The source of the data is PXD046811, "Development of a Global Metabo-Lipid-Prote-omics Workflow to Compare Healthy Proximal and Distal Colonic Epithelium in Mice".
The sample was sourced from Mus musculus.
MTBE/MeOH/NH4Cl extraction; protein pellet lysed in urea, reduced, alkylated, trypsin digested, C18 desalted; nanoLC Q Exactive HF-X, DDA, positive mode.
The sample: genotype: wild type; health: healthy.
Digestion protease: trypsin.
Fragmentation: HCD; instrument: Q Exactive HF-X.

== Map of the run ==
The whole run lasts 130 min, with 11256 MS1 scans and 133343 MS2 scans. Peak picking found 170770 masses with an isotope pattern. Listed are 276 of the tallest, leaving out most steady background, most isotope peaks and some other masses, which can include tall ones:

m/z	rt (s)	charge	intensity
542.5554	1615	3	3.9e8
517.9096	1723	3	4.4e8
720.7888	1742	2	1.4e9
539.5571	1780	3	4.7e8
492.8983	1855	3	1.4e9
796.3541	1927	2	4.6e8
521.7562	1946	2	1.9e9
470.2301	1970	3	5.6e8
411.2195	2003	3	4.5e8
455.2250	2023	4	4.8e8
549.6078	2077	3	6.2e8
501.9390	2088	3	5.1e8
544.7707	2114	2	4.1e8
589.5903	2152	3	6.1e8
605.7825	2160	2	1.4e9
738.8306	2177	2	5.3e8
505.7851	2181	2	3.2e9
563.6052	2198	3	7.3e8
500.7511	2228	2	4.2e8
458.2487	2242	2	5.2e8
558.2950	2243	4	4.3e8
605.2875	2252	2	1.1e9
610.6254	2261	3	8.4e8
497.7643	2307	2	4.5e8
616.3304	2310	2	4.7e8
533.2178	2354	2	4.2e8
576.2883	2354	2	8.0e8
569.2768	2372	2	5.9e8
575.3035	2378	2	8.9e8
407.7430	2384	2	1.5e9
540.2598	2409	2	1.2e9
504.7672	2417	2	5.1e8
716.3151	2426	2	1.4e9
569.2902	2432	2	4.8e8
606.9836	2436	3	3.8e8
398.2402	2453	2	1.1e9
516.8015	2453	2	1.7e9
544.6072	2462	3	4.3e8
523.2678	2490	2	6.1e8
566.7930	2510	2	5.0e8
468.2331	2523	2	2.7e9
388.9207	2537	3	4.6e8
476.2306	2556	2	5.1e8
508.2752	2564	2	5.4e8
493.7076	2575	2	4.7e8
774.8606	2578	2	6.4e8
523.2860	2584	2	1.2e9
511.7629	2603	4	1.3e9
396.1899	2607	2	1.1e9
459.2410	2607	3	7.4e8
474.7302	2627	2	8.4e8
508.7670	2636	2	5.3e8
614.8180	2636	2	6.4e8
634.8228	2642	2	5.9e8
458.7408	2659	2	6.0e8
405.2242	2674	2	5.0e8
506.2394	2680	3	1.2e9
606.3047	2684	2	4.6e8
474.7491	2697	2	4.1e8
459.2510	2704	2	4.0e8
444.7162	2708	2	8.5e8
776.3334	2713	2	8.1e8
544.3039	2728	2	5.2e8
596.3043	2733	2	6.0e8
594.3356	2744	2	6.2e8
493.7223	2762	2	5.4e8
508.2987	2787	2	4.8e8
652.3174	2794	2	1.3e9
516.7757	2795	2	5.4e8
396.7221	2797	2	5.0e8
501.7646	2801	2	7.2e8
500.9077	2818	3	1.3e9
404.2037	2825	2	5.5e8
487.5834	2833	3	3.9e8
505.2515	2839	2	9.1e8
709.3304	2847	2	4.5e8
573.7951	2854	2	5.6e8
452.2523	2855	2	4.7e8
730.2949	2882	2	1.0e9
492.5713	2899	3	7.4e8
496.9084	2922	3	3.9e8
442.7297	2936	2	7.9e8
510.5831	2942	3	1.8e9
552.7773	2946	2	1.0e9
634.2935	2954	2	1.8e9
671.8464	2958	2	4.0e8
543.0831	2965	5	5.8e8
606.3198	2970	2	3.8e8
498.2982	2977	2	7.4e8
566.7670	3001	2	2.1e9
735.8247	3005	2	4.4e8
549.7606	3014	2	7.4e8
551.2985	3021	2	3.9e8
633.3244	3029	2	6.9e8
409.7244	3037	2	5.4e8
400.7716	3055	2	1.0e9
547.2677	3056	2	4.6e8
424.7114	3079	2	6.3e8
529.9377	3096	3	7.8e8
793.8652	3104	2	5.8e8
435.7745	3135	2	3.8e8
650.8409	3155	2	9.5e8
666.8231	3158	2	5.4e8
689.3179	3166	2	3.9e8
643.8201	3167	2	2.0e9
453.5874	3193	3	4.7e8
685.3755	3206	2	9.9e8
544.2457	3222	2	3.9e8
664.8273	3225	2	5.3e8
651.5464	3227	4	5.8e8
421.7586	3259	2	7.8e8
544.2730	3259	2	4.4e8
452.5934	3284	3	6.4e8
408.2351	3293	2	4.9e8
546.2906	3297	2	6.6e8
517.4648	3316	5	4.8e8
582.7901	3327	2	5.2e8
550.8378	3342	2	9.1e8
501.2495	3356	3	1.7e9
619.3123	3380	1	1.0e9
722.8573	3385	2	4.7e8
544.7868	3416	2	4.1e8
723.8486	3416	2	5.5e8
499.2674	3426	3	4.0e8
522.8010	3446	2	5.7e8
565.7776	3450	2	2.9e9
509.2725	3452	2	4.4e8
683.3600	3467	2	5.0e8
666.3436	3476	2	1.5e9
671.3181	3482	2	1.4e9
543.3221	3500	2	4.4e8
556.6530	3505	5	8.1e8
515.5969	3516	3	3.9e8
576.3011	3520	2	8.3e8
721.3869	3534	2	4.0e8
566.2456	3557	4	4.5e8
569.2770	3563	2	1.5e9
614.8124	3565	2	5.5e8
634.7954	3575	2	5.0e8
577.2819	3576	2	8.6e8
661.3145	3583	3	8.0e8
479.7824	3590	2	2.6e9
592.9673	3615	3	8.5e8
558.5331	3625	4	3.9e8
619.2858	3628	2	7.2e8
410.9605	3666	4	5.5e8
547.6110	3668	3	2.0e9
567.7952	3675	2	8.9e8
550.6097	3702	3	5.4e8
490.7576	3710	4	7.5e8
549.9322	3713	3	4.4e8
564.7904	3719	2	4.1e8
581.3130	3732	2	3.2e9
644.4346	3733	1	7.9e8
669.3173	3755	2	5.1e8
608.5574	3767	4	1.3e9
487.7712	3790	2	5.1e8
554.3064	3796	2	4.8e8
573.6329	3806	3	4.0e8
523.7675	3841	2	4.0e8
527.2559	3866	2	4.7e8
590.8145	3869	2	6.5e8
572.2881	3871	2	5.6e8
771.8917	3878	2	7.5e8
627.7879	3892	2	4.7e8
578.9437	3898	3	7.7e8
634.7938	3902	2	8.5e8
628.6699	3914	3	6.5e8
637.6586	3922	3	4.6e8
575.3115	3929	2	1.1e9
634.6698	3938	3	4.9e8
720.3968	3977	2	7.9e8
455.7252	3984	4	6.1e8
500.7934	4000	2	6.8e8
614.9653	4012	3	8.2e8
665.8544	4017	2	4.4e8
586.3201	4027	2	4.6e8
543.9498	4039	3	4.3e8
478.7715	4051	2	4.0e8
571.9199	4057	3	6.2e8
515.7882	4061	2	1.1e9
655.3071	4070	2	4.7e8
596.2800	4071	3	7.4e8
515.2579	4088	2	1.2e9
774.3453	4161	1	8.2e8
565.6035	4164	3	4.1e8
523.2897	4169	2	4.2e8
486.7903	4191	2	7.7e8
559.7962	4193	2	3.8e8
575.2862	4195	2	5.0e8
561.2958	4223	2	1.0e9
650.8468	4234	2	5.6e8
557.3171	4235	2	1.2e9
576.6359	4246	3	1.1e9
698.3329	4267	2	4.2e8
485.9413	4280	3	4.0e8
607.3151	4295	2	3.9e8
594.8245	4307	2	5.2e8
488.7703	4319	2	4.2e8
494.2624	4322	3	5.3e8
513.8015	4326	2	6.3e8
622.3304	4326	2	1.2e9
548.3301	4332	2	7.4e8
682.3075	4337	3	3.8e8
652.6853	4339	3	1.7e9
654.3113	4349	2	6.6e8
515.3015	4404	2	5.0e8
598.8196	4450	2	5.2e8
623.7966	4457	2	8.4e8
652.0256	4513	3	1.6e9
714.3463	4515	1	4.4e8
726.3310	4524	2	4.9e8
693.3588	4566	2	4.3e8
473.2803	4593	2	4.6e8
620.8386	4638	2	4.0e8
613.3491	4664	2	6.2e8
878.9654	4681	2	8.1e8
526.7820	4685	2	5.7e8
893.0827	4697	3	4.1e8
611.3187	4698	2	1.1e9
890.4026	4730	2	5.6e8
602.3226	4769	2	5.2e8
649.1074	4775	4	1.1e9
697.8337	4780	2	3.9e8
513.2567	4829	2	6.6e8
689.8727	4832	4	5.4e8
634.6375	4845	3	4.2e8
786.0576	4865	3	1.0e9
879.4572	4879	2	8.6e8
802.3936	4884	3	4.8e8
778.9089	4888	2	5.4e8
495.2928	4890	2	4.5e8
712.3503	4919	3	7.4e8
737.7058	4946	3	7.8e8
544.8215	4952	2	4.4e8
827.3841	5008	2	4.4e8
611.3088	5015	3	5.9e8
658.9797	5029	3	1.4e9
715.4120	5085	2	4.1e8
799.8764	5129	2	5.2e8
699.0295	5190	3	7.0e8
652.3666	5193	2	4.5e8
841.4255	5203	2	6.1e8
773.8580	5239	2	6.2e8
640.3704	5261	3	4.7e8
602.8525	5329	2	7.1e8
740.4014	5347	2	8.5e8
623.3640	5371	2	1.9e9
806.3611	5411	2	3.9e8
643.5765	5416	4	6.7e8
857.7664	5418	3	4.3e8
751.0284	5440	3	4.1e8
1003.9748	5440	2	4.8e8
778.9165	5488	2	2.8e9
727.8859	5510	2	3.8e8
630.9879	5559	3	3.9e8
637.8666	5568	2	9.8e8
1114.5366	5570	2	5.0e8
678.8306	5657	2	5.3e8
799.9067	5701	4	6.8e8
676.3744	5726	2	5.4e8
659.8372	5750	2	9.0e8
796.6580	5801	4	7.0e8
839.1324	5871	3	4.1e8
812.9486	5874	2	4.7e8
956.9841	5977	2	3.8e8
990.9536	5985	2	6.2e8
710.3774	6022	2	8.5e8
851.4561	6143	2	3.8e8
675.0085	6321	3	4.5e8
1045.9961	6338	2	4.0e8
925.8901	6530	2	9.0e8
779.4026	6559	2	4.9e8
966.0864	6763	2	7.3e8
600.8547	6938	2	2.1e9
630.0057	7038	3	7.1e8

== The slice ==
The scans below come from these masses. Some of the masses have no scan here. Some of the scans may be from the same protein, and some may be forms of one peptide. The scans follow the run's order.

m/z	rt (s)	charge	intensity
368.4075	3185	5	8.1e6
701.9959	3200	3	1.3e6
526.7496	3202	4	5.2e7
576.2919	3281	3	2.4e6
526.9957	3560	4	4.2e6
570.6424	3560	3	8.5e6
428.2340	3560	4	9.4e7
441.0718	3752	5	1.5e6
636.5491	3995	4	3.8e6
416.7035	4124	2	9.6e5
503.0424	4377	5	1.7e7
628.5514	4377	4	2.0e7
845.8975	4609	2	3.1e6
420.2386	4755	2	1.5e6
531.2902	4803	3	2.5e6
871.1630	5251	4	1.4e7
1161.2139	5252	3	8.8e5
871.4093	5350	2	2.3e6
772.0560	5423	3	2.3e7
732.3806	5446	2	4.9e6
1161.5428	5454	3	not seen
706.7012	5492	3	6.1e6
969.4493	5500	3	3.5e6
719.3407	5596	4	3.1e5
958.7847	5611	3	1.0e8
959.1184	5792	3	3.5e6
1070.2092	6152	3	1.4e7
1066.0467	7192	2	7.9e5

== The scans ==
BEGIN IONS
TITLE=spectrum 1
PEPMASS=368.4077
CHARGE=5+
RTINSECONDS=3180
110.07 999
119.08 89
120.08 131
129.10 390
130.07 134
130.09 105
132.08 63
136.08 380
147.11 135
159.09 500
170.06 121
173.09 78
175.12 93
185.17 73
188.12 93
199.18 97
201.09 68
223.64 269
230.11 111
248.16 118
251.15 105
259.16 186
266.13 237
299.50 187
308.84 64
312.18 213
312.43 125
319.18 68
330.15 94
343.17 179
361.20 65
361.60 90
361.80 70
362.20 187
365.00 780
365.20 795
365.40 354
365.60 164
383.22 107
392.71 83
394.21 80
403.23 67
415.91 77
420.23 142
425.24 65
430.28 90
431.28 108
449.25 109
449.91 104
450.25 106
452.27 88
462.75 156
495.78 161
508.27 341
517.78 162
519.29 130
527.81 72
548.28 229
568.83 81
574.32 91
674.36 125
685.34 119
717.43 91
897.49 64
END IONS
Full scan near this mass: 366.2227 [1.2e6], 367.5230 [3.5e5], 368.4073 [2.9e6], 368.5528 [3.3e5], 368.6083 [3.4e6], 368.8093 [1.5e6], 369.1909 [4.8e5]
Annotated peaks: imm. H (110.07); precursor-NH3 5+ isotope (365.20); precursor-NH3 5+ (365.00); imm. W (159.09); b2 2+ (129.10); imm. Y (136.08); precursor-NH3 5+ 2nd isotope (365.40); y4-NH3 2+ (266.13); y4 (548.28); y3 (362.20); y5 2+ (343.17); precursor-NH3 5+ 3rd isotope (365.60); y8 2+ (517.78); b8-NH3 2+ (462.75); y1 (147.11); b9-NH3 2+ (519.29); y11 2+ (674.36); y5 (685.34); y2 (248.16); y7 2+ (449.25); y9 3+ (383.22); y11 3+ isotope (450.25); internal-LH (251.15); y1-NH3 (130.09); y11 3+ (449.91); y9 2+ (574.32); y6 2+ (392.71); b10-NH3 2+ (568.83); y3-NH3 2+ (173.09); b9 2+ (527.81); internal-AE (201.09); b3-NH3 (403.23); y7 (897.49)
Candidate peptides:
1. KKYAAELHLVHWNTK (prob. 0.99)
Source protein: Carbonic anhydrase 2 (Ca2, P00920)

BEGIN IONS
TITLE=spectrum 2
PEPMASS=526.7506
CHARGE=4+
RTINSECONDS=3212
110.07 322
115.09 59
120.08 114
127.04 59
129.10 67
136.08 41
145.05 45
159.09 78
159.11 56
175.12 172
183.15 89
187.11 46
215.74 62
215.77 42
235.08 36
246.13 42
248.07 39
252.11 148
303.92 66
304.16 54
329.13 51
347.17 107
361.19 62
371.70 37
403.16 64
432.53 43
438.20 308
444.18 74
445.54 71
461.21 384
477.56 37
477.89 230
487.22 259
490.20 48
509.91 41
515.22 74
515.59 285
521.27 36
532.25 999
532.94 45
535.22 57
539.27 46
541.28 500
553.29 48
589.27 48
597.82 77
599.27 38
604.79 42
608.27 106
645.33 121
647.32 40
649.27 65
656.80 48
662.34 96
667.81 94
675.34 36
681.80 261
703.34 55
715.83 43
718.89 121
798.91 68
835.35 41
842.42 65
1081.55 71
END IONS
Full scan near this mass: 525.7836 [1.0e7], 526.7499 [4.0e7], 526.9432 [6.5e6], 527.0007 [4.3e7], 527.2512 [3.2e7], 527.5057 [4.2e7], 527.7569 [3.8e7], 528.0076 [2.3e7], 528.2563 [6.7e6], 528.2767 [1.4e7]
Annotated peaks: y5 (532.25); y4 (461.21); imm. H (110.07); b11 2+ (681.80); b12 3+ (487.22); y1 (175.12); b2 (252.11); y6 (645.33); imm. F (120.08); y3 (347.17); b10 2+ (608.27); imm. W (159.09); y4-NH3 (444.18); y5-NH3 (515.22); b6 (649.27); b5 (535.22); b7 (835.35); y7 2+ (371.70); b2-NH3 (235.08)
Candidate peptides:
1. HNGPENWHKDFPIANGDR (prob. 0.99)
Source protein: Carbonic anhydrase 2 (Ca2, P00920)

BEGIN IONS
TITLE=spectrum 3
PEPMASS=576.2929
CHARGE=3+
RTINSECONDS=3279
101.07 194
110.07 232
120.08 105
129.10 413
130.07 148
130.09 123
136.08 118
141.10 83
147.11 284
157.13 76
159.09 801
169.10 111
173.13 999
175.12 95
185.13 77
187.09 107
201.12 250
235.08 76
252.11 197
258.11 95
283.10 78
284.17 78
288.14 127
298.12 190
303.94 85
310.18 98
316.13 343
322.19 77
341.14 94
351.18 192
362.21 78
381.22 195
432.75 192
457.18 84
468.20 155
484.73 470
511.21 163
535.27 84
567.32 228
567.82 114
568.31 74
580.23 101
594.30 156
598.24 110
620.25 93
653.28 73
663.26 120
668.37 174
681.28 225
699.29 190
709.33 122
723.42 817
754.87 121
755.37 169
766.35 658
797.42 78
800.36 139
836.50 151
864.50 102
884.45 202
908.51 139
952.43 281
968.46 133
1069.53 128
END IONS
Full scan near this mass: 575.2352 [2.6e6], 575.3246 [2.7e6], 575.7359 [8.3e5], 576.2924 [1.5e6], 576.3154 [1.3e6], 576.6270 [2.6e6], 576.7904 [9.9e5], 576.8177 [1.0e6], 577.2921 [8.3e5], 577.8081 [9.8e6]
Annotated peaks: a2 (173.13); y1-H2O (129.10); y1 (147.11); b2 (201.12); imm. H (110.07); y8 (884.45); y3 (381.22); imm. Q (101.07); y6 (668.37); y14-NH3 2+ (755.37); y10 (1069.53); y1-NH3 (130.09); y14-H2O 2+ (754.87); y10 2+ (535.27); y7 (797.42); y2 (284.17)
Candidate peptides:
1. SIQESLGQSESLSPHK (prob. 0.99)
Source protein: Small ribosomal subunit protein mS37 (Chchd1, Q9CQA6)

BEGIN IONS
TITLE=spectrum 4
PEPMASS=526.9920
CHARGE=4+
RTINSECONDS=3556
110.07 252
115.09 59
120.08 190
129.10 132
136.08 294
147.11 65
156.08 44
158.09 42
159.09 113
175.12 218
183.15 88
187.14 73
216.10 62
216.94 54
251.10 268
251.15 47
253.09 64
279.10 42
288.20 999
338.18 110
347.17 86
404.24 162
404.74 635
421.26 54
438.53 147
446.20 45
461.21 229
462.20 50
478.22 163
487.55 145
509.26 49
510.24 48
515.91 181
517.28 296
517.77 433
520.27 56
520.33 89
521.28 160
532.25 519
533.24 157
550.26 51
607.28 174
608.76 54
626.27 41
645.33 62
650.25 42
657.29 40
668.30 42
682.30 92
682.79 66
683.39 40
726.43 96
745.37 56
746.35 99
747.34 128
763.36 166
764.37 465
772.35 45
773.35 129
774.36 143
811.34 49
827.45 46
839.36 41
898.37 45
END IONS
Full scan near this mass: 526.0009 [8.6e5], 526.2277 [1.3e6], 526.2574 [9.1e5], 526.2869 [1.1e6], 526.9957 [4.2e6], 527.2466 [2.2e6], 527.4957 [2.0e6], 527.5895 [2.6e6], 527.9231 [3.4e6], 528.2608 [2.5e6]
Compared with scan 2, this peptide measures about 0.97 Da heavier. The peaks in common include that scan's y1, y3, y4, y5 and y6. Moved by the same mass, divided by the ion's charge: scan 2's b6 to 650.25, b10 2+ to 608.76, b11 2+ to 682.30, b12 3+ to 487.55.
Annotated peaks: y5 (532.25); imm. H (110.07); y4 (461.21); y1 (175.12); imm. F (120.08); b12 3+ (487.55); imm. W (159.09); b11 2+ (682.30); y3 (347.17); y6 (645.33); b10 2+ (608.76); y1-NH3 (158.09); b6 (650.25)
Candidate peptides:
1. HN[+0.9840]GPENWHKDFPIANGDR (prob. 0.85)
Source protein: Carbonic anhydrase 2 (Ca2, P00920)

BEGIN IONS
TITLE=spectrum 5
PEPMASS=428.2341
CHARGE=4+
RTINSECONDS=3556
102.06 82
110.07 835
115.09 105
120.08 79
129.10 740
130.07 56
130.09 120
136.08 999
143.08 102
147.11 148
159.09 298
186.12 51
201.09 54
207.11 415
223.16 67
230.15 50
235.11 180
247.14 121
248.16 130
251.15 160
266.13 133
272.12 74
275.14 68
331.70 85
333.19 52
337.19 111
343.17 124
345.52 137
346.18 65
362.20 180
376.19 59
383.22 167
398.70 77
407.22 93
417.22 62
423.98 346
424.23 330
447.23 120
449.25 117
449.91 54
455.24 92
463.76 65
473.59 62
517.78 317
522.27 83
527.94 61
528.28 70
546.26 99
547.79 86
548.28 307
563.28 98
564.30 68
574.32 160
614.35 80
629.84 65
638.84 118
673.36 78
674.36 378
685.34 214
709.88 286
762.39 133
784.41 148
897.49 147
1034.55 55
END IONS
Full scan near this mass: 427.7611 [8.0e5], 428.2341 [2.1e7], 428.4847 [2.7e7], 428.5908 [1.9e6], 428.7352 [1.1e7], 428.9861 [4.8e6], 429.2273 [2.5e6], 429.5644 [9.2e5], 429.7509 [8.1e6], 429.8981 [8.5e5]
Relative to scan 1, this peptide measures about 128.09 Da lighter. Shared peaks include that scan's y5 2+, y7, y7 2+, y8 2+, y9 2+, y9 3+, y11 2+ and y11 3+. Shifted by that mass, divided by the ion's charge: scan 1's b9 2+ to 463.76 (b8 2+ here).
Annotated peaks: imm. Y (136.08); imm. H (110.07); y1-H2O (129.10); internal-YA-CO (207.11); y11 2+ (674.36); precursor-NH3 4+ (423.98); precursor-NH3 4+ isotope (424.23); y8 2+ (517.78); y4 (548.28); imm. W (159.09); y12 2+ (709.88); y5 (685.34); y3 (362.20); internal-YA (235.11); y9 3+ (383.22); y9 2+ (574.32); internal-LH (251.15); y6 (784.41); y1 (147.11); y7 (897.49); y8 3+ (345.52); y4-NH3 2+ (266.13); y2 (248.16); y5 2+ (343.17); y1-NH3 (130.09); y10 2+ (638.84); y7 2+ (449.25); internal-AA-CO (115.09); internal-AA (143.08); b5-NH3 (546.26); b5 (563.28); b7 2+ (407.22); b8-NH3 2+ (455.24); imm. E (102.06); b7-NH3 2+ (398.70); internal-AAE (272.12); y13 3+ isotope (528.28); b2-NH3 (275.14); internal-LH-CO (223.16); b8 2+ (463.76); y10-H2O 2+ (629.84); b3-NH3 (346.18); b4-NH3 (417.22); y12 3+ (473.59); y13 3+ (527.94); y8 (1034.55); y11 3+ (449.91); internal-AE (201.09); y2-H2O (230.15)
Candidate peptides:
1. KYAAELHLVHWNTK (prob. 0.99)
Source protein: Carbonic anhydrase 2 (Ca2, P00920)

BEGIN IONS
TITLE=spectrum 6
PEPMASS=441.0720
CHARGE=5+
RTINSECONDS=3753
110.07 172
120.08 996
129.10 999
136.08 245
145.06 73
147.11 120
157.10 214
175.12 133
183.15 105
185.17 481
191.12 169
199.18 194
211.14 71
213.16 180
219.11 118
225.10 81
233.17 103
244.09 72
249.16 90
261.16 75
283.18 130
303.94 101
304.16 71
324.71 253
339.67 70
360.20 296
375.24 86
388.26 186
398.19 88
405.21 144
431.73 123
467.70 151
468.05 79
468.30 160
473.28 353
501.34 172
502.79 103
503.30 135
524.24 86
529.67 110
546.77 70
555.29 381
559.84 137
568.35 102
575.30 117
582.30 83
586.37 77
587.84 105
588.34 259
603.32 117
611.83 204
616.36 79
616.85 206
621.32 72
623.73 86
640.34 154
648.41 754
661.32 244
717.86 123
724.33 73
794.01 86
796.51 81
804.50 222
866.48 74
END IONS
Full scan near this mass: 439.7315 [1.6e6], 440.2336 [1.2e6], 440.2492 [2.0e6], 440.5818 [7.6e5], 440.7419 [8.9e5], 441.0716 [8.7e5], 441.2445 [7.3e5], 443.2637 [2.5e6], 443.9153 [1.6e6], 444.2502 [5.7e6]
Annotated peaks: imm. F (120.08); y4 (473.28); y3 (360.20); a2 (191.12); y10-NH3 2+ (559.84); y1 (175.12); internal-PGK (283.18); b2 (219.11); y14 3+ (529.67); y10 2+ (568.35); y14 2+ (794.01); y17 3+ (623.73); y5 (586.37)
Candidate peptides:
1. FANPGKPILKPNKPLILANR (prob. 0.90)
Source protein: Small ribosomal subunit protein mS37 (Chchd1, Q9CQA6)

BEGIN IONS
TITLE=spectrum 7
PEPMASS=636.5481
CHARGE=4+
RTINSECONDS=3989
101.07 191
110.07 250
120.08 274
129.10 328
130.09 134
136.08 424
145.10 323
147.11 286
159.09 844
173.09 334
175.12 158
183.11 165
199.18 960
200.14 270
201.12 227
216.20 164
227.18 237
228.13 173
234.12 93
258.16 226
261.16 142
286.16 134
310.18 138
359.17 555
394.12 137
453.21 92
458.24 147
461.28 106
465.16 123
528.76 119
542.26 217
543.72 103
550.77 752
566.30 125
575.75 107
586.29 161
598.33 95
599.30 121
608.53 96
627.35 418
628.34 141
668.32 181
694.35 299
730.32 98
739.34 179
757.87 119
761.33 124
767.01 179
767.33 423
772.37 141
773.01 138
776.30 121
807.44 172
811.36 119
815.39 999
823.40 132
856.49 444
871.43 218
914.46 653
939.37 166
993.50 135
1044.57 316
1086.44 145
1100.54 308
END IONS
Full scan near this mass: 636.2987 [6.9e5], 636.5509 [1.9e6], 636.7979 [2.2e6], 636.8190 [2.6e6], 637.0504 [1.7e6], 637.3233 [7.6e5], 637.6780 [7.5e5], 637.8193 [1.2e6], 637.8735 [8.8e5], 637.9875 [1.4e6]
Annotated peaks: a2 (199.18); imm. W (159.09); y1-H2O (129.10); y1 (147.11); imm. F (120.08); imm. H (110.07); b2 (227.18); y8 (871.43); imm. Q (101.07); y2 (261.16); y20 3+ (773.01); y1-NH3 (130.09); y10 2+ (528.76); y4 (461.28); y19 3+ (730.32); y5 (598.33)
Candidate peptides:
1. LIQFHFHW[+31.9898]GSSDGQGSEHTVNK (prob. 0.35)
Source protein: Carbonic anhydrase 2 (Ca2, P00920), if the peptide is right

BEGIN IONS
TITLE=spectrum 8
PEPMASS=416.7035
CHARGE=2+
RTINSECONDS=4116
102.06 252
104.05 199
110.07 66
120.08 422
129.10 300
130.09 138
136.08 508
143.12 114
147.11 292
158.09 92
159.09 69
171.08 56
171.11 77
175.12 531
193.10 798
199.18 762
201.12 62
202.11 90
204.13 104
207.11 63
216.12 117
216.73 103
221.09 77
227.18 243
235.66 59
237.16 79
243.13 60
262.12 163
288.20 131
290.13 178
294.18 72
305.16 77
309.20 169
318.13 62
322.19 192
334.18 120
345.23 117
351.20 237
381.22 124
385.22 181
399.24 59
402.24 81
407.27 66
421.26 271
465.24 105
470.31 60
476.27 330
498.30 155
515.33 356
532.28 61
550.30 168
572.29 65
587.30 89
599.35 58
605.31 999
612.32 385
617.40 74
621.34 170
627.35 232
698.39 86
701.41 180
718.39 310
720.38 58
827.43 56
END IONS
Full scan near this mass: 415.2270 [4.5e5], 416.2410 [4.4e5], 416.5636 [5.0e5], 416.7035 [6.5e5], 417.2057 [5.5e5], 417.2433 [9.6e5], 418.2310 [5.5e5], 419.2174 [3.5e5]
Annotated peaks: a2 (193.10); imm. Y (136.08); imm. F (120.08); y5 (612.32); y1-H2O (129.10); y1 (147.11); y3 (351.20); y1-NH3 (130.09); y3-NH3 (334.18); y4 (465.24); y2 (204.13); b2 (221.09)
Candidate peptides:
1. GYFNFGK (prob. 0.99)
Source protein: Transmembrane protein 87A (Tmem87a, Q8BXN9)
Likely also present: IRDLEAEVFR/3 at m/z 416.56, with y1 (175.12); y2 (322.19); b3 (385.22); y3 (421.26); b4 (498.30); y4 (550.30); y5 (621.34); b5 (627.35); b6 (698.39); b7 (827.43)

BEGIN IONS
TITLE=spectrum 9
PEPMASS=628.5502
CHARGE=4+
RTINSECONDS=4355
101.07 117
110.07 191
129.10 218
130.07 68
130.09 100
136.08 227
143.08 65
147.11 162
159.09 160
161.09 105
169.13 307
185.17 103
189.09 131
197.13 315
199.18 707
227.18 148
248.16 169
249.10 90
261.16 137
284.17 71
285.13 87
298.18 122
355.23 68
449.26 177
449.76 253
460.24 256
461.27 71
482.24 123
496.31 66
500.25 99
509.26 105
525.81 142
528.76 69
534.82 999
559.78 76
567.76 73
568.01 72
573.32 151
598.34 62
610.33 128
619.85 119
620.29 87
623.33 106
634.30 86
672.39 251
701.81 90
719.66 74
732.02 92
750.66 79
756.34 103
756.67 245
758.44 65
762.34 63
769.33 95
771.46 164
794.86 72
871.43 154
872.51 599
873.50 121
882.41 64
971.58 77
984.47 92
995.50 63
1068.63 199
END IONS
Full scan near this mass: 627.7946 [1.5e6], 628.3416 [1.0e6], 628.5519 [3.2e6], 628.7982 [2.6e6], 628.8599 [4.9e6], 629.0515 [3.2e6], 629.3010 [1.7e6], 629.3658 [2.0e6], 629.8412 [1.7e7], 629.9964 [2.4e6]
Annotated peaks: a2 (199.18); y1-H2O (129.10); imm. H (110.07); y1 (147.11); imm. W (159.09); y8 (871.43); b2 (227.18); y2 (261.16); imm. Q (101.07); y1-NH3 (130.09); y9 2+ (500.25); y14 2+ (701.81); y19 3+ (719.66); y15 2+ (794.86); y4 (461.27); y10 2+ (528.76); b3 (355.23); y20 3+ (762.34); y5 (598.34)
Candidate peptides:
1. LIQFHFHWGSSDGQGSEHTVNK (prob. 0.99)
Source protein: Carbonic anhydrase 2 (Ca2, P00920)
Likely also present: STPVTVVLPDTK/2 at m/z 628.86, with b2 (189.09); y2 (248.16); y4 (460.24); y5 (573.32); y6 (672.39); y7 (771.46); y8 (872.51); y9 (971.58); y10 (1068.63)

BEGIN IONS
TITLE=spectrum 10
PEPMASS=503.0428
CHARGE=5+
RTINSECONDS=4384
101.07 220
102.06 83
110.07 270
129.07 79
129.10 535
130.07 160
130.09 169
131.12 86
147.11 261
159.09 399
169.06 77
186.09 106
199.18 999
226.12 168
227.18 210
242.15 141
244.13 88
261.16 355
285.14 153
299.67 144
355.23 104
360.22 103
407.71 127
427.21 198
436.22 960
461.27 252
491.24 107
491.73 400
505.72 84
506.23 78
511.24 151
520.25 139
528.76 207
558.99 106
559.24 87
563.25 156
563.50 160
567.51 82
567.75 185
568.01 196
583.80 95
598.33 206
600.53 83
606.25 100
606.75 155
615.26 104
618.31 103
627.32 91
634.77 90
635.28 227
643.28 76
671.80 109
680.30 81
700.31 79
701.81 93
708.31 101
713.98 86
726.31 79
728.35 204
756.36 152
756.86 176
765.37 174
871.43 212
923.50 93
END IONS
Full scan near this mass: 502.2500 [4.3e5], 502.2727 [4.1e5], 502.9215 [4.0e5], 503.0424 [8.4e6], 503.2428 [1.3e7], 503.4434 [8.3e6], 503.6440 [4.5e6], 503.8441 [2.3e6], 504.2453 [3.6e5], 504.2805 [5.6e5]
The same neutral mass as scan 9, at another charge and at about the same time. The peaks in common include that scan's b3, y1, y2, y4, y5, y8, y10 2+ and y14 2+.
Annotated peaks: a2 (199.18); y8 2+ (436.22); y1-H2O (129.10); y9-NH3 2+ (491.73); imm. W (159.09); y2 (261.16); imm. H (110.07); y1 (147.11); y4 (461.27); imm. Q (101.07); y8 (871.43); b2 (227.18); y10 2+ (528.76); y5 (598.33); b12 2+ (728.35); y8-H2O 2+ (427.21); b13 2+ (756.86); y1-NH3 (130.09); internal-FH (285.14); y5 2+ (299.67); internal-IQ (242.15); y10-NH3 2+ (520.25); y7 2+ (407.71); y9-H2O 2+ (491.24); internal-GQ (186.09); b3 (355.23); b10-H2O 2+ (618.31); y3 (360.22); b9 2+ (583.80); b7 (923.50); y14 2+ (701.81); b10 2+ (627.32); y2-NH3 (244.13); imm. E (102.06)
Candidate peptides:
1. LIQFHFHWGSSDGQGSEHTVNK (prob. 0.99)
Source protein: Carbonic anhydrase 2 (Ca2, P00920)

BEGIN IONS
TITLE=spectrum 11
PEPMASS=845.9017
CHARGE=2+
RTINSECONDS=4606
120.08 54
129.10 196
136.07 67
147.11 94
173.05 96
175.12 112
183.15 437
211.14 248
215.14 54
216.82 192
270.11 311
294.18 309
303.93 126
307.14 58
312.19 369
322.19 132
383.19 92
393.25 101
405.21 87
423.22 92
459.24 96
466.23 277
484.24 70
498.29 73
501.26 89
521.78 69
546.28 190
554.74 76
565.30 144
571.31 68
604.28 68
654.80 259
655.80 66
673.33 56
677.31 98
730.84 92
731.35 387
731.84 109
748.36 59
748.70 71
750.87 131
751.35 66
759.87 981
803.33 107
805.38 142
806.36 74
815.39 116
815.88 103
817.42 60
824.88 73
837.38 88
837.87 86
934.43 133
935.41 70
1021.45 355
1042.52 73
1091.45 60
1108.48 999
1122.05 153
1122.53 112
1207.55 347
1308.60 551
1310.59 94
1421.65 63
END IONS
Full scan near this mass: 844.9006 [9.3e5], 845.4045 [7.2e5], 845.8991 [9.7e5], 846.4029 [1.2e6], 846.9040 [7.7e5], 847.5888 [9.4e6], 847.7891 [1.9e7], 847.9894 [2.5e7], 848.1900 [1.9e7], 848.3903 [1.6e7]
Annotated peaks: y9 (1108.48); y13 2+ (759.87); y11 (1308.60); internal-PI-CO (183.15); internal-PIT (312.19); y8 (1021.45); y10 (1207.55); b2 (270.11); internal-PIT-H2O (294.18); b4-H2O (466.23); y11 2+ (654.80); internal-PI (211.14); y4 (546.28); b5-H2O (565.30); y6 (805.38); y7 (934.43); y2 (322.19); y13-H2O 2+ (750.87); y1 (175.12); y5 (677.31); b1 (173.05); y3 (459.24); b3 (383.19); precursor-NH3 2+ (837.38); y9 2+ (554.74); internal-PITVS (498.29); b4 (484.24); y10 2+ (604.28); y13-NH3 2+ (751.35); y9-NH3 (1091.45); internal-IT (215.14); imm. F (120.08)
Candidate peptides:
1. [+43.0058]-EPITVSSEQMSHFR (prob. 0.90)
Source protein: Carbonic anhydrase 2 (Ca2, P00920)

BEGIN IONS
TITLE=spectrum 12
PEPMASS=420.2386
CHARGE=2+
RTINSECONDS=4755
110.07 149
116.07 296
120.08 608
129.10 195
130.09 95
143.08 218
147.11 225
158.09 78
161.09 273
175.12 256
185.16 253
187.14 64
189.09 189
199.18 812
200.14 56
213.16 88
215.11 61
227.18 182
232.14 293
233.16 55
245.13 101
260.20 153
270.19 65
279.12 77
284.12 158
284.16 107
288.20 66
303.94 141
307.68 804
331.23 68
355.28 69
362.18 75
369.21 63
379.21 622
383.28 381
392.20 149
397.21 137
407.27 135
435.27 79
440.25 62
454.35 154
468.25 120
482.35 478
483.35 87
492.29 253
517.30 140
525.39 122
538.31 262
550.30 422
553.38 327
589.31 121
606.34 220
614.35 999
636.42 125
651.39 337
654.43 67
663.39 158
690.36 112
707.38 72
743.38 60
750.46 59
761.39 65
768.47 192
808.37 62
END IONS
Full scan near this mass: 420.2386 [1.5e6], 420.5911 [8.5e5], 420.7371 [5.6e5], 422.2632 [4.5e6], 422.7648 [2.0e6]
Annotated peaks: imm. F (120.08); y5 (651.39); a2 (161.09); y4 (538.31); y1 (147.11); y1-H2O (129.10); b2 (189.09); y2 (260.20); y3 (407.27); b3-H2O (284.16); y1-NH3 (130.09)
Candidate peptides:
1. STLMFLK (prob. 0.99)
Source protein: Protein N-terminal asparagine amidohydrolase (Ntan1, Q64311)
Likely also present: RILVATNLFGR/3 at m/z 420.59, with y1 (175.12); y2 (232.14); b2 (270.19); y3 (379.21); b3 (383.28); b4 (482.35); y4 (492.29); b5 (553.38); y5 (606.34); b6 (654.43); y6 (707.38); b7 (768.47)

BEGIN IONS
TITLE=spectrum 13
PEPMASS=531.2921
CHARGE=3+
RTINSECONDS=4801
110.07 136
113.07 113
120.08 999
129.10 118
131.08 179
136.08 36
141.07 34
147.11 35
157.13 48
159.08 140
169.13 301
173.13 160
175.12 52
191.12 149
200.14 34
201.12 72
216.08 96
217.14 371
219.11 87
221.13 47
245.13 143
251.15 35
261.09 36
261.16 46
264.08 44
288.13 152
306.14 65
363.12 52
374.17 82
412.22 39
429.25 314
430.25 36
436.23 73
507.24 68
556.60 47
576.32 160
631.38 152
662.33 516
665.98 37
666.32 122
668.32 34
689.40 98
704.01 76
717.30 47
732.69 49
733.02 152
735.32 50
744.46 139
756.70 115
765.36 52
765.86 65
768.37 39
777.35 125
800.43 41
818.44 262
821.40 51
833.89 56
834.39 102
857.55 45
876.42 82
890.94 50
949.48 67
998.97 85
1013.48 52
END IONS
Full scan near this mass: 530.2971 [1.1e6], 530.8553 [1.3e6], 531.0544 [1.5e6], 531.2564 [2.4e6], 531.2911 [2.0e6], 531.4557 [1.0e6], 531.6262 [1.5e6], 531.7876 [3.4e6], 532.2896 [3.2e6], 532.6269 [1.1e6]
Annotated peaks: y6 (631.38); y7 (744.46); y1-H2O (129.10); b3 (363.12); b7 (735.32); b7-H2O (717.30); y8 (857.55); a2 (264.08); y1 (147.11)
Candidate peptides:
1. C[+57.0215]MALSTAILVGEAKK (prob. 0.90)
Source protein: Methylmalonate-semialdehyde/malonate-semialdehyde dehydrogenase [acylating], mitochondrial (Aldh6a1, Q9EQ20)

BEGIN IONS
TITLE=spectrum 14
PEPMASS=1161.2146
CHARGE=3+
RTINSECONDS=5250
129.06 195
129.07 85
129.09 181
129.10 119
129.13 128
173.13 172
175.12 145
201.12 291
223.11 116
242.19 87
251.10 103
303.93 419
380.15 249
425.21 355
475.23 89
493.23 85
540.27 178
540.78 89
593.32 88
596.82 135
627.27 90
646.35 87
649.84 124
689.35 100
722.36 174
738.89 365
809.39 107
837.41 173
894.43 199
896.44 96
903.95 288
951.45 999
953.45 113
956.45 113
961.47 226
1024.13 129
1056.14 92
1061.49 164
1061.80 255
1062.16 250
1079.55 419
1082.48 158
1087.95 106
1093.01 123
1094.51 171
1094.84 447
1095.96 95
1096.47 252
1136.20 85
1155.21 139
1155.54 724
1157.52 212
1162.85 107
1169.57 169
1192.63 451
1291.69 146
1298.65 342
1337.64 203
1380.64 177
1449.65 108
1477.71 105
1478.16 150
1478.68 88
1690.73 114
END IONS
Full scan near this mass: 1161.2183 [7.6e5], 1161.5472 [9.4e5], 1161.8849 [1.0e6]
Annotated peaks: y9 (951.45); precursor-NH3 3+ (1155.54); y11 (1192.63); y30 3+ isotope (1094.84); y10 (1079.55); y14 2+ (738.89); y3 (425.21); b2 (201.12); y17 2+ (903.95); y18 2+ (961.47); y8 (894.43); y25 2+ (1380.64); b7 (722.36); y7 (837.41); a2 (173.13); y30 3+ (1094.51); b11 (1169.57); y29 3+ (1061.49); y12 (1291.69); y1 (175.12); precursor-H2O 3+ (1155.21); y11 2+ (596.82); internal-SY-CO (223.11); b9 (956.45); b8 (809.39); internal-SY (251.10); b20 2+ (1095.96); y5 (627.27); y12 2+ (646.35); internal-LK (242.19)
Candidate peptides:
1. SIVNNGHSFNVEFDDSQDNAVLKGGPLSDSYR (prob. 0.99)
Source protein: Carbonic anhydrase 2 (Ca2, P00920)

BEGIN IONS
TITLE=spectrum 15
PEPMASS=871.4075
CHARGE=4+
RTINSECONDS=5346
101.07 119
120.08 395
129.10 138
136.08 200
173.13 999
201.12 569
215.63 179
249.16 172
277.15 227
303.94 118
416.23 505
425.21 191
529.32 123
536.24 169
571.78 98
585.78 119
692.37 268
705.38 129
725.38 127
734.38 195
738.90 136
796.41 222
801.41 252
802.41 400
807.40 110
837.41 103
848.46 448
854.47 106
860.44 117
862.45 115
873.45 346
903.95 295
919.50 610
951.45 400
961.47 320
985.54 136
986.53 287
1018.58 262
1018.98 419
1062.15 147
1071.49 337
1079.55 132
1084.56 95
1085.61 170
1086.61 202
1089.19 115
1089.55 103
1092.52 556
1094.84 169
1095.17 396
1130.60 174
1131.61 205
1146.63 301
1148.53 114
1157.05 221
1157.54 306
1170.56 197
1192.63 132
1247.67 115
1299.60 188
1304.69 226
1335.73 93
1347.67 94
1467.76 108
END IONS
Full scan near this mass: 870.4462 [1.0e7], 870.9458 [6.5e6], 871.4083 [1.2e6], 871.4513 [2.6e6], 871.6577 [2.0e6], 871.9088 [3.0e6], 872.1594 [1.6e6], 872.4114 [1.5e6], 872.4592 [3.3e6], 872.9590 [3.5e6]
Compared with scan 14, the neutral mass is about 0.98 Da heavier. Recurring here: scan 14's y3, y7, y9, y10, y11, y14 2+, y17 2+ and y18 2+. Shifted by that mass, divided by the ion's charge: scan 14's b11 to 1170.56, y30 3+ to 1094.84.
Annotated peaks: a2 (173.13); b2 (201.12); y20 2+ (1092.52); y19 2+ (1018.98); y9 (951.45); y30 3+ isotope (1095.17); imm. F (120.08); b10 (1071.49); y18 2+ (961.47); y17 2+ (903.95); y15 2+ (796.41); imm. Y (136.08); b11 (1170.56); y3 (425.21); b12 (1299.60); b10 2+ (536.24); y30 3+ (1094.84); y14 2+ (738.90); y10 (1079.55); y11 (1192.63); b11 2+ (585.78); imm. Q (101.07); y16 2+ (860.44); y21-NH3 2+ (1148.53); y7 (837.41)
Candidate peptides:
1. SIVNN[+0.9840]GHSFNVEFDDSQDNAVLKGGPLSDSYR (prob. 0.65)
2. SIVN[+0.9840]NGHSFNVEFDDSQDNAVLKGGPLSDSYR (prob. 0.15)
3. SIVNNGHSFN[+0.9840]VEFDDSQDNAVLKGGPLSDSYR (prob. 0.10)
Source protein: Carbonic anhydrase 2 (Ca2, P00920)

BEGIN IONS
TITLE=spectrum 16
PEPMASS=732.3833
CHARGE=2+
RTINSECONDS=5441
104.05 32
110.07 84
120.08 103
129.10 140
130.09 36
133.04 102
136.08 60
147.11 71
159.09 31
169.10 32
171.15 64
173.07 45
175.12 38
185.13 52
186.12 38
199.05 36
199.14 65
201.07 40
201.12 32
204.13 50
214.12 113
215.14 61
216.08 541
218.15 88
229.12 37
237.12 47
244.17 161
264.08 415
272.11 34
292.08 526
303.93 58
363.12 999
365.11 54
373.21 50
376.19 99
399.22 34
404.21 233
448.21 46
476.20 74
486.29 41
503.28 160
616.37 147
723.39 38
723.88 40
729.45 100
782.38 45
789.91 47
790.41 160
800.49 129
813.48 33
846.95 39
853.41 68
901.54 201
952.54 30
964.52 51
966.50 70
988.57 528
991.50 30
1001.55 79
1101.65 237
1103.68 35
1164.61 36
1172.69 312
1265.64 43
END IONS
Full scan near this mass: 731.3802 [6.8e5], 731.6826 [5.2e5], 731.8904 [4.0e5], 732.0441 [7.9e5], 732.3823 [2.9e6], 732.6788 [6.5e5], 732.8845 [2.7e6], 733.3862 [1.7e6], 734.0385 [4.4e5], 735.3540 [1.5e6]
Against scan 13, the neutral mass is about 128.10 Da lighter. Recurring here: scan 13's b3 and y1. Shifted by that mass: that scan's y6 to 503.28 (y5 here), y7 to 616.37 (y6 here), y8 to 729.45 (y7 here).
Annotated peaks: b3 (363.12); y10 (988.57); b2 (292.08); a2 (264.08); y12 (1172.69); y11 (1101.65); y4 (404.21); y9 (901.54); y5 (503.28); y6 (616.37); y1-H2O (129.10); y8 (800.49); a1 (133.04); y7 (729.45); y2 (218.15); b4 (476.20); y1 (147.11); internal-AL (185.13); internal-ALST (373.21); a4 (448.21); precursor-H2O 2+ isotope (723.88); precursor-H2O 2+ (723.39); y1-NH3 (130.09); internal-LVGE (399.22); imm. M (104.05); y2-NH3 (201.12)
Candidate peptides:
1. C[+57.0215]MALSTAILVGEAK (prob. 0.99)
Source protein: Methylmalonate-semialdehyde/malonate-semialdehyde dehydrogenase [acylating], mitochondrial (Aldh6a1, Q9EQ20)

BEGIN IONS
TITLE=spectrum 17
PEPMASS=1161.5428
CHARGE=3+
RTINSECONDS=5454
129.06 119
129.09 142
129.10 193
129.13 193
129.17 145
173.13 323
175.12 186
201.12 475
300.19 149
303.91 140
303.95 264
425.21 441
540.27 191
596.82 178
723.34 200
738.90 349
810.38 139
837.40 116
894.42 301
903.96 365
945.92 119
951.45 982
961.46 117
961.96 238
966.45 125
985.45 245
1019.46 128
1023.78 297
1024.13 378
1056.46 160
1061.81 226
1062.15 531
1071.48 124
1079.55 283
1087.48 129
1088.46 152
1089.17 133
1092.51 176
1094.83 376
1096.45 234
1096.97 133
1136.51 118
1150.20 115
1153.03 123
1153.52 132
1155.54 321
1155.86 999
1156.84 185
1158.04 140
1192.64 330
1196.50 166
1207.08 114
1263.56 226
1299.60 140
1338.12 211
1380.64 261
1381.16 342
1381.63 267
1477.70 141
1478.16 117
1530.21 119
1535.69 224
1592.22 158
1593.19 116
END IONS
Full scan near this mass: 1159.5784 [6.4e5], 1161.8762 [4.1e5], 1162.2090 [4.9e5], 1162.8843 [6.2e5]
Compared with scan 14, this peptide measures about 0.98 Da heavier. The peaks in common include that scan's y9, y10, y11, y11 2+, y14 2+, y17 2+, y18 2+ and y25 2+. Shifted by that mass, divided by the ion's charge: scan 14's b7 to 723.34, b8 to 810.38, b20 2+ to 1096.45, y29 3+ to 1061.81, y30 3+ to 1094.83.
Annotated peaks: precursor-NH3 3+ (1155.86); y9 (951.45); y29 3+ isotope (1062.15); b2 (201.12); y3 (425.21); y30 3+ (1094.83); y17 2+ (903.96); y14 2+ (738.90); y11 (1192.64); a2 (173.13); precursor-H2O 3+ (1155.54); y8 (894.42); y10 (1079.55); y25 2+ (1380.64); y18 2+ isotope (961.96); b20 2+ (1096.45); y29 3+ (1061.81); b7 (723.34); y10 2+ (540.27); y1 (175.12); y11 2+ (596.82); y20 2+ (1092.51); y29 2+ (1592.22); b3 (300.19); y27 2+ (1477.70); b12 (1299.60); b8 (810.38); b11-NH3 (1153.52); b10 (1071.48); y18 2+ (961.46); y7 (837.40)
Candidate peptides:
1. SIVNN[+0.9840]GHSFNVEFDDSQDNAVLKGGPLSDSYR (prob. 0.80)
2. SIVN[+0.9840]NGHSFNVEFDDSQDNAVLKGGPLSDSYR (prob. 0.10)
Source protein: Carbonic anhydrase 2 (Ca2, P00920)

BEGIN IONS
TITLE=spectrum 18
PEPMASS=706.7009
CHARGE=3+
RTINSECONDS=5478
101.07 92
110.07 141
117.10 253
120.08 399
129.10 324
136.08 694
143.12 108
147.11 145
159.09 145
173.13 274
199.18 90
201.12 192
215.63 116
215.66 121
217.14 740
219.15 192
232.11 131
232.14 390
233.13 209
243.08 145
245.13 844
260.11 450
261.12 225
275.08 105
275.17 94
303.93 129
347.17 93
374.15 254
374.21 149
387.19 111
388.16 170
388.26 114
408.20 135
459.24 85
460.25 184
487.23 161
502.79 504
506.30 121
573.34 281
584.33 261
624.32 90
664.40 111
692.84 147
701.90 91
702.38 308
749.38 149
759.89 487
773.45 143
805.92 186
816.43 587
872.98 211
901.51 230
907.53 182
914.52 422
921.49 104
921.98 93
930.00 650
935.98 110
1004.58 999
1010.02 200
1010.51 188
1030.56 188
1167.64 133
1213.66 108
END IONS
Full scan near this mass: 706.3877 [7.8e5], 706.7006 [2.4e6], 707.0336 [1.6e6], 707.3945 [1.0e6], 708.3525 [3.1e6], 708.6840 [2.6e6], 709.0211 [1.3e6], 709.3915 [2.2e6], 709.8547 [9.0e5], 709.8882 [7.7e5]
Annotated peaks: y18 2+ (930.00); y16 2+ (816.43); y15 2+ (759.89); b2 (260.11); y2 (232.14); y14 2+ (702.38); y5 (573.34); b3 (374.15); y9 (901.51); y17 2+ (872.98); y19 2+ (1010.02); y10 (1030.56); y4 (460.25); internal-C[+57.0215]NL (388.16); b4 (487.23); y7 (773.45); a2 (232.11); y18-NH3 2+ (921.49); y3 (347.17); a4 (459.24)
Candidate peptides:
1. VC[+57.0215]NLIDSGTKEGASILLDGR (prob. 0.99)
Source protein: Methylmalonate-semialdehyde/malonate-semialdehyde dehydrogenase [acylating], mitochondrial (Aldh6a1, Q9EQ20)
Likely also present: MLYPGSVYLLQK/2 at m/z 706.39, with y1 (147.11); b2 (245.13); y2 (275.17); y3 (388.26); b3 (408.20); y5 (664.40); y8 (907.53); y9 (1004.58); y10 (1167.64)

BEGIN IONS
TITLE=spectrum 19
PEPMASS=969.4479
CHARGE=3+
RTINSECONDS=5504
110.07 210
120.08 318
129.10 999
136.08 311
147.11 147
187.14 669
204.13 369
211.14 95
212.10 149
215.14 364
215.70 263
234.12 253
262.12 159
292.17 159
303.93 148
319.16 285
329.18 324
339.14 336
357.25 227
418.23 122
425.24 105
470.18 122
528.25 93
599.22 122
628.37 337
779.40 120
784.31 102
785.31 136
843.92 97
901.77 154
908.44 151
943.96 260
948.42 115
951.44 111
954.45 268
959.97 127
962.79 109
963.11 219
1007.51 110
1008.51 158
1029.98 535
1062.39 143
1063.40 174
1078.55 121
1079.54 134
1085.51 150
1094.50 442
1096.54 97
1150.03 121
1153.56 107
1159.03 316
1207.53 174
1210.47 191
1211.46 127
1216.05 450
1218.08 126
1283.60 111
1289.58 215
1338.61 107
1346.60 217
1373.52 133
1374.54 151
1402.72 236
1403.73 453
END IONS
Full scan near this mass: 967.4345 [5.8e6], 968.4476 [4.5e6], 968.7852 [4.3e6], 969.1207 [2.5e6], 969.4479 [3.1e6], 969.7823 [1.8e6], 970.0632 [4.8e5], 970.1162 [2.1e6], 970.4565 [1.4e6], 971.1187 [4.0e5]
Annotated peaks: y1-H2O (129.10); a2 (187.14); y18 2+ (1029.98); y21 2+ (1216.05); y19 2+ (1094.50); b2 (215.14); b3 (329.18); imm. F (120.08); y20 2+ (1159.03); y16 2+ (943.96); y3 (357.25); y23 2+ (1346.60); y22 2+ (1289.58); y21-NH3 2+ (1207.53); y15 2+ (908.44); y19-H2O 2+ (1085.51); y1 (147.11); y20-H2O 2+ (1150.03); y13 2+ (779.40); y14 2+ (843.92)
Candidate peptides:
1. TLNFNEEGDAEEAMVDNW[+31.9898]RPAQPLK (prob. 0.65)
2. TLNFNEEGDAEEAM[+31.9898]VDNWRPAQPLK (prob. 0.15)
Source protein: Carbonic anhydrase 2 (Ca2, P00920), if the peptide is right

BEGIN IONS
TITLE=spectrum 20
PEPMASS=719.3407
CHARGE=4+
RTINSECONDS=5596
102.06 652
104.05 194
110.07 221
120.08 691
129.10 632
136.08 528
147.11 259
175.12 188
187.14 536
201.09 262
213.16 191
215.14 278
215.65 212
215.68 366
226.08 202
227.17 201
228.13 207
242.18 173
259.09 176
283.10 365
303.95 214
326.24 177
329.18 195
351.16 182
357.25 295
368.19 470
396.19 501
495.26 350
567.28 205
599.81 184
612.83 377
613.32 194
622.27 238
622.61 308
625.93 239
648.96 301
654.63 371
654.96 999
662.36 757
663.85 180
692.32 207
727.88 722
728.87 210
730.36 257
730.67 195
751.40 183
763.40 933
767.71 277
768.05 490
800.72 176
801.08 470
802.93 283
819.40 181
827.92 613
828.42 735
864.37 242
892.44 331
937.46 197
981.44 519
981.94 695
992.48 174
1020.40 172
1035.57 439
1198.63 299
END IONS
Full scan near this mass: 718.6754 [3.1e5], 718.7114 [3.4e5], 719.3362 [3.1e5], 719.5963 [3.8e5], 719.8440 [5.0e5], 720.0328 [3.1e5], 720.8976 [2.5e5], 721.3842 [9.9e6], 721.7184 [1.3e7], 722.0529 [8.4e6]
Annotated peaks: y13 2+ (763.40); y11 2+ (662.36); y14 2+ isotope (828.42); y12 2+ (727.88); imm. F (120.08); imm. E (102.06); y1-H2O (129.10); y14 2+ (827.92); a2 (187.14); y10 2+ (612.83); y15 2+ (892.44); y3 (357.25); b2 (215.14); y1 (147.11); b3 (329.18); imm. M (104.05); y14-NH3 2+ (819.40); y2-H2O (242.18)
Candidate peptides:
1. TLNFNEEGDAEEAMVDNWRPAQPLK (prob. 0.90)
Source protein: Carbonic anhydrase 2 (Ca2, P00920)

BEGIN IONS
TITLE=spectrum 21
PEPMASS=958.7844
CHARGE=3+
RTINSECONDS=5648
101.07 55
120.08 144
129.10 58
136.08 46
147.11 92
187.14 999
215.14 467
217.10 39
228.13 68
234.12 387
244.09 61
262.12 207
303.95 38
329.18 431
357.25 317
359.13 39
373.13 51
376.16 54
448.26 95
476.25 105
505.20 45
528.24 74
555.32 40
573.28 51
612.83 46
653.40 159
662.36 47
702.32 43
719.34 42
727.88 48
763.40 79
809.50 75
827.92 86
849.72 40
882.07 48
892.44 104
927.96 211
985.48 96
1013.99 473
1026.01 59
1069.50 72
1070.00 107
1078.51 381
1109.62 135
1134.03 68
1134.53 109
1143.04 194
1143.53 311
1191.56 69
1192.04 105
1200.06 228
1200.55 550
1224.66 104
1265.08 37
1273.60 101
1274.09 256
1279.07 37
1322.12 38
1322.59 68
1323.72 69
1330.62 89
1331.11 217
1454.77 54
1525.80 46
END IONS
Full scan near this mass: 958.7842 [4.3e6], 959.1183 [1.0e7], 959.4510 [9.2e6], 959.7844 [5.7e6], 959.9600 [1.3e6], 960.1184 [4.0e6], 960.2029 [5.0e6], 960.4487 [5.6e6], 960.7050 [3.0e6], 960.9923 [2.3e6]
Same neutral mass as scan 20, in a different charge state. Shared peaks include scan 20's y1, y3, y10 2+, y11 2+, y12 2+, y13 2+, y14 2+ and y15 2+.
Annotated peaks: a2 (187.14); y18 2+ (1013.99); b2 (215.14); b3 (329.18); internal-NF-CO (234.12); y19 2+ (1078.51); y3 (357.25); y21 2+ (1200.06); y23 2+ isotope (1331.11); y16 2+ (927.96); internal-NF (262.12); y20 2+ (1143.04); y6 (653.40); imm. F (120.08); y9 (1109.62); y20-NH3 2+ (1134.53); y19-NH3 2+ (1070.00); b4 (476.25); y15 2+ (892.44); y10 (1224.66); y22 2+ (1273.60); y17 2+ (985.48); a4 (448.26); y1 (147.11); y23 2+ (1330.62); y14 2+ (827.92); y13 2+ (763.40); y7 (809.50); y19-H2O 2+ (1069.50); y11 (1323.72); y20-H2O 2+ (1134.03); internal-LN (228.13); internal-NE (244.09); y1-H2O (129.10); imm. Q (101.07); internal-NFN (376.16); y12 (1454.77); internal-NEE (373.13); y12 2+ (727.88); y11 2+ (662.36); y13 (1525.80); y10 2+ (612.83); internal-NFNE (505.20); b6-NH3 (702.32); b6 (719.34); y22-NH3 2+ (1265.08)
Candidate peptides:
1. TLNFNEEGDAEEAMVDNWRPAQPLK (prob. 0.99)
Source protein: Carbonic anhydrase 2 (Ca2, P00920)

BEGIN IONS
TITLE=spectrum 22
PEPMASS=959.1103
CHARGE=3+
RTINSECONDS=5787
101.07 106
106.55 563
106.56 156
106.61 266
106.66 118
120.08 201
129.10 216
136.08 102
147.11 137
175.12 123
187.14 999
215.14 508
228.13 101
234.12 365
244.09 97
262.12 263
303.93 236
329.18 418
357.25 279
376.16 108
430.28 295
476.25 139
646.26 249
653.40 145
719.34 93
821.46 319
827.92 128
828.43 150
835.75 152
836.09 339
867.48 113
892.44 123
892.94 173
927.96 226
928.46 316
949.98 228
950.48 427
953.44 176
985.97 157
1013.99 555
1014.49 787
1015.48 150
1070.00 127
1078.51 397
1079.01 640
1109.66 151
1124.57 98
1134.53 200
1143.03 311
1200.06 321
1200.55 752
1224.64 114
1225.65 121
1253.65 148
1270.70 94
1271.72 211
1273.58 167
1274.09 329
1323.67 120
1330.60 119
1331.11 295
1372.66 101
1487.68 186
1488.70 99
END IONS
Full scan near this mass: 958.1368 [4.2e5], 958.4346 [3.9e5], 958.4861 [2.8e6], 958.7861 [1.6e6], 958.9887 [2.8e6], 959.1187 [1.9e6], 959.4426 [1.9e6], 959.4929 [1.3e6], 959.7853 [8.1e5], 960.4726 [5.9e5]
Compared with scan 20, this peptide measures about 0.98 Da heavier. Shared peaks include that scan's b2, b3, y1 and y3. Moved by the same mass, divided by the ion's charge: that scan's y14 2+ to 828.43, y15 2+ to 892.94.
Annotated peaks: a2 (187.14); y18 2+ (1014.49); y21 2+ (1200.55); y19 2+ (1079.01); b2 (215.14); b3 (329.18); internal-NF-CO (234.12); y22 2+ (1274.09); y16 2+ (928.46); y23 2+ (1331.11); y3 (357.25); internal-NF (262.12); y1-H2O (129.10); imm. F (120.08); y20-H2O 2+ (1134.53); precursor-NH3 3+ (953.44); y15 2+ (892.94); y17 2+ (985.97); y14 2+ (828.43); y6 (653.40); b4 (476.25); y1 (147.11); y19-H2O 2+ (1070.00); y10 (1225.65); internal-NFN (376.16); imm. Q (101.07); internal-LN (228.13); internal-NE (244.09); b6 (719.34)
Candidate peptides:
1. TLNFNEEGDAEEAMVDN[+0.9840]WRPAQPLK (prob. 0.80)
2. TLNFN[+0.9840]EEGDAEEAMVDNWRPAQPLK (prob. 0.10)
Source protein: Carbonic anhydrase 2 (Ca2, P00920)

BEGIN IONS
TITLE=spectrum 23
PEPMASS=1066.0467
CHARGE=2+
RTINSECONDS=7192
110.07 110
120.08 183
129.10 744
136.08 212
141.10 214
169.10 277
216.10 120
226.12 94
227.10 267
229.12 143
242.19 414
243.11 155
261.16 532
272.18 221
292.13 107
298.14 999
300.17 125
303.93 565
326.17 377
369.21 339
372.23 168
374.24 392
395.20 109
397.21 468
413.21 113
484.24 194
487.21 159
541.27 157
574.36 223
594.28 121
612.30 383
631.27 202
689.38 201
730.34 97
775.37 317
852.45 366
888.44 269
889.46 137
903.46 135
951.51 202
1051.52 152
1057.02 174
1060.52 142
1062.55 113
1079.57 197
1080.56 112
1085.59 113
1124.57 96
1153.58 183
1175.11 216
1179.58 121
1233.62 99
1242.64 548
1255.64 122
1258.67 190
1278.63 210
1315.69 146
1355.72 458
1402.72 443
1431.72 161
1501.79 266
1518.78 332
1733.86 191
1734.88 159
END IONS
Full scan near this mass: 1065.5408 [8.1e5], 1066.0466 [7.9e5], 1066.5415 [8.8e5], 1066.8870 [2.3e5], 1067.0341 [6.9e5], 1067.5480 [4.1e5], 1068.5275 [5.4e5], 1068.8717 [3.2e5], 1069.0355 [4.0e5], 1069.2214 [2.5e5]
Annotated peaks: no ion series assigned
Candidate peptides: unassigned
A peptide near this m/z would explain some peaks: AMNQWVSGPAYYVEYLIK/2 at m/z 1066.53, with b5 (631.27); b6 (730.34); y10 (1258.67); y11 (1315.69); y12 (1402.72); y13 (1501.79)

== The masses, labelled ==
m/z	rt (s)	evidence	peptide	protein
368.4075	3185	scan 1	KKYAAELHLVHWNTK	Ca2
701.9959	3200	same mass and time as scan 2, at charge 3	HNGPENWHKDFPIANGDR	Ca2
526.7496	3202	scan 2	HNGPENWHKDFPIANGDR	Ca2
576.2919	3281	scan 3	SIQESLGQSESLSPHK	Chchd1
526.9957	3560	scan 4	HN[+0.9840]GPENWHKDFPIANGDR	Ca2
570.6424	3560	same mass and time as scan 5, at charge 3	KYAAELHLVHWNTK	Ca2
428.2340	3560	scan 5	KYAAELHLVHWNTK	Ca2
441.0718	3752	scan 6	FANPGKPILKPNKPLILANR	Chchd1
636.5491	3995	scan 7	LIQFHFHW[+31.9898]GSSDGQGSEHTVNK (only a guess)	Ca2, if the peptide is right
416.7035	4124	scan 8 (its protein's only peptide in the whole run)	GYFNFGK	Tmem87a (rests on one peptide)
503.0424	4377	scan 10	LIQFHFHWGSSDGQGSEHTVNK	Ca2
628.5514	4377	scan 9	LIQFHFHWGSSDGQGSEHTVNK	Ca2
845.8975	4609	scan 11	[+43.0058]-EPITVSSEQMSHFR	Ca2
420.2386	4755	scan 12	STLMFLK	Ntan1
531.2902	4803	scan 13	C[+57.0215]MALSTAILVGEAKK	Aldh6a1
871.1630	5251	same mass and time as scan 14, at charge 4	SIVNNGHSFNVEFDDSQDNAVLKGGPLSDSYR	Ca2
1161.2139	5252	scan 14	SIVNNGHSFNVEFDDSQDNAVLKGGPLSDSYR	Ca2
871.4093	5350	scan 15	SIVNN[+0.9840]GHSFNVEFDDSQDNAVLKGGPLSDSYR (site uncertain)	Ca2
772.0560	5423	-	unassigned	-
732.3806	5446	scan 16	C[+57.0215]MALSTAILVGEAK	Aldh6a1
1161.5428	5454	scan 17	SIVNN[+0.9840]GHSFNVEFDDSQDNAVLKGGPLSDSYR (site uncertain)	Ca2
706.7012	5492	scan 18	VC[+57.0215]NLIDSGTKEGASILLDGR	Aldh6a1
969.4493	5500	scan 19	TLNFNEEGDAEEAMVDNW[+31.9898]RPAQPLK (uncertain)	Ca2, if the peptide is right
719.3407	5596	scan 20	TLNFNEEGDAEEAMVDNWRPAQPLK	Ca2
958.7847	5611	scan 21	TLNFNEEGDAEEAMVDNWRPAQPLK	Ca2
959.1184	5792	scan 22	TLNFNEEGDAEEAMVDN[+0.9840]WRPAQPLK (site uncertain)	Ca2
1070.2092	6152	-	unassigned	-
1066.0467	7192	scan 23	unassigned	-

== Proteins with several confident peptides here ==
- Scans 1, 2, 4, 5, 9, 10, 11, 14, 15, 17, 20, 21 and 22: 7 peptides of Carbonic anhydrase 2 (Ca2, P00920). These scans cover residues 10-27, 58-126 and 213-251 of its 260 residues. Scans 7 and 19 may belong here too.
- Scans 3 and 6: 2 peptides of Small ribosomal subunit protein mS37 (Chchd1, Q9CQA6). These scans cover residues 13-32 and 88-103 of its 118 residues.
- Scans 13, 16 and 18: 3 peptides of Methylmalonate-semialdehyde/malonate-semialdehyde dehydrogenase [acylating], mitochondrial (Aldh6a1, Q9EQ20). These scans cover residues 317-331 and 367-386 of its 535 residues.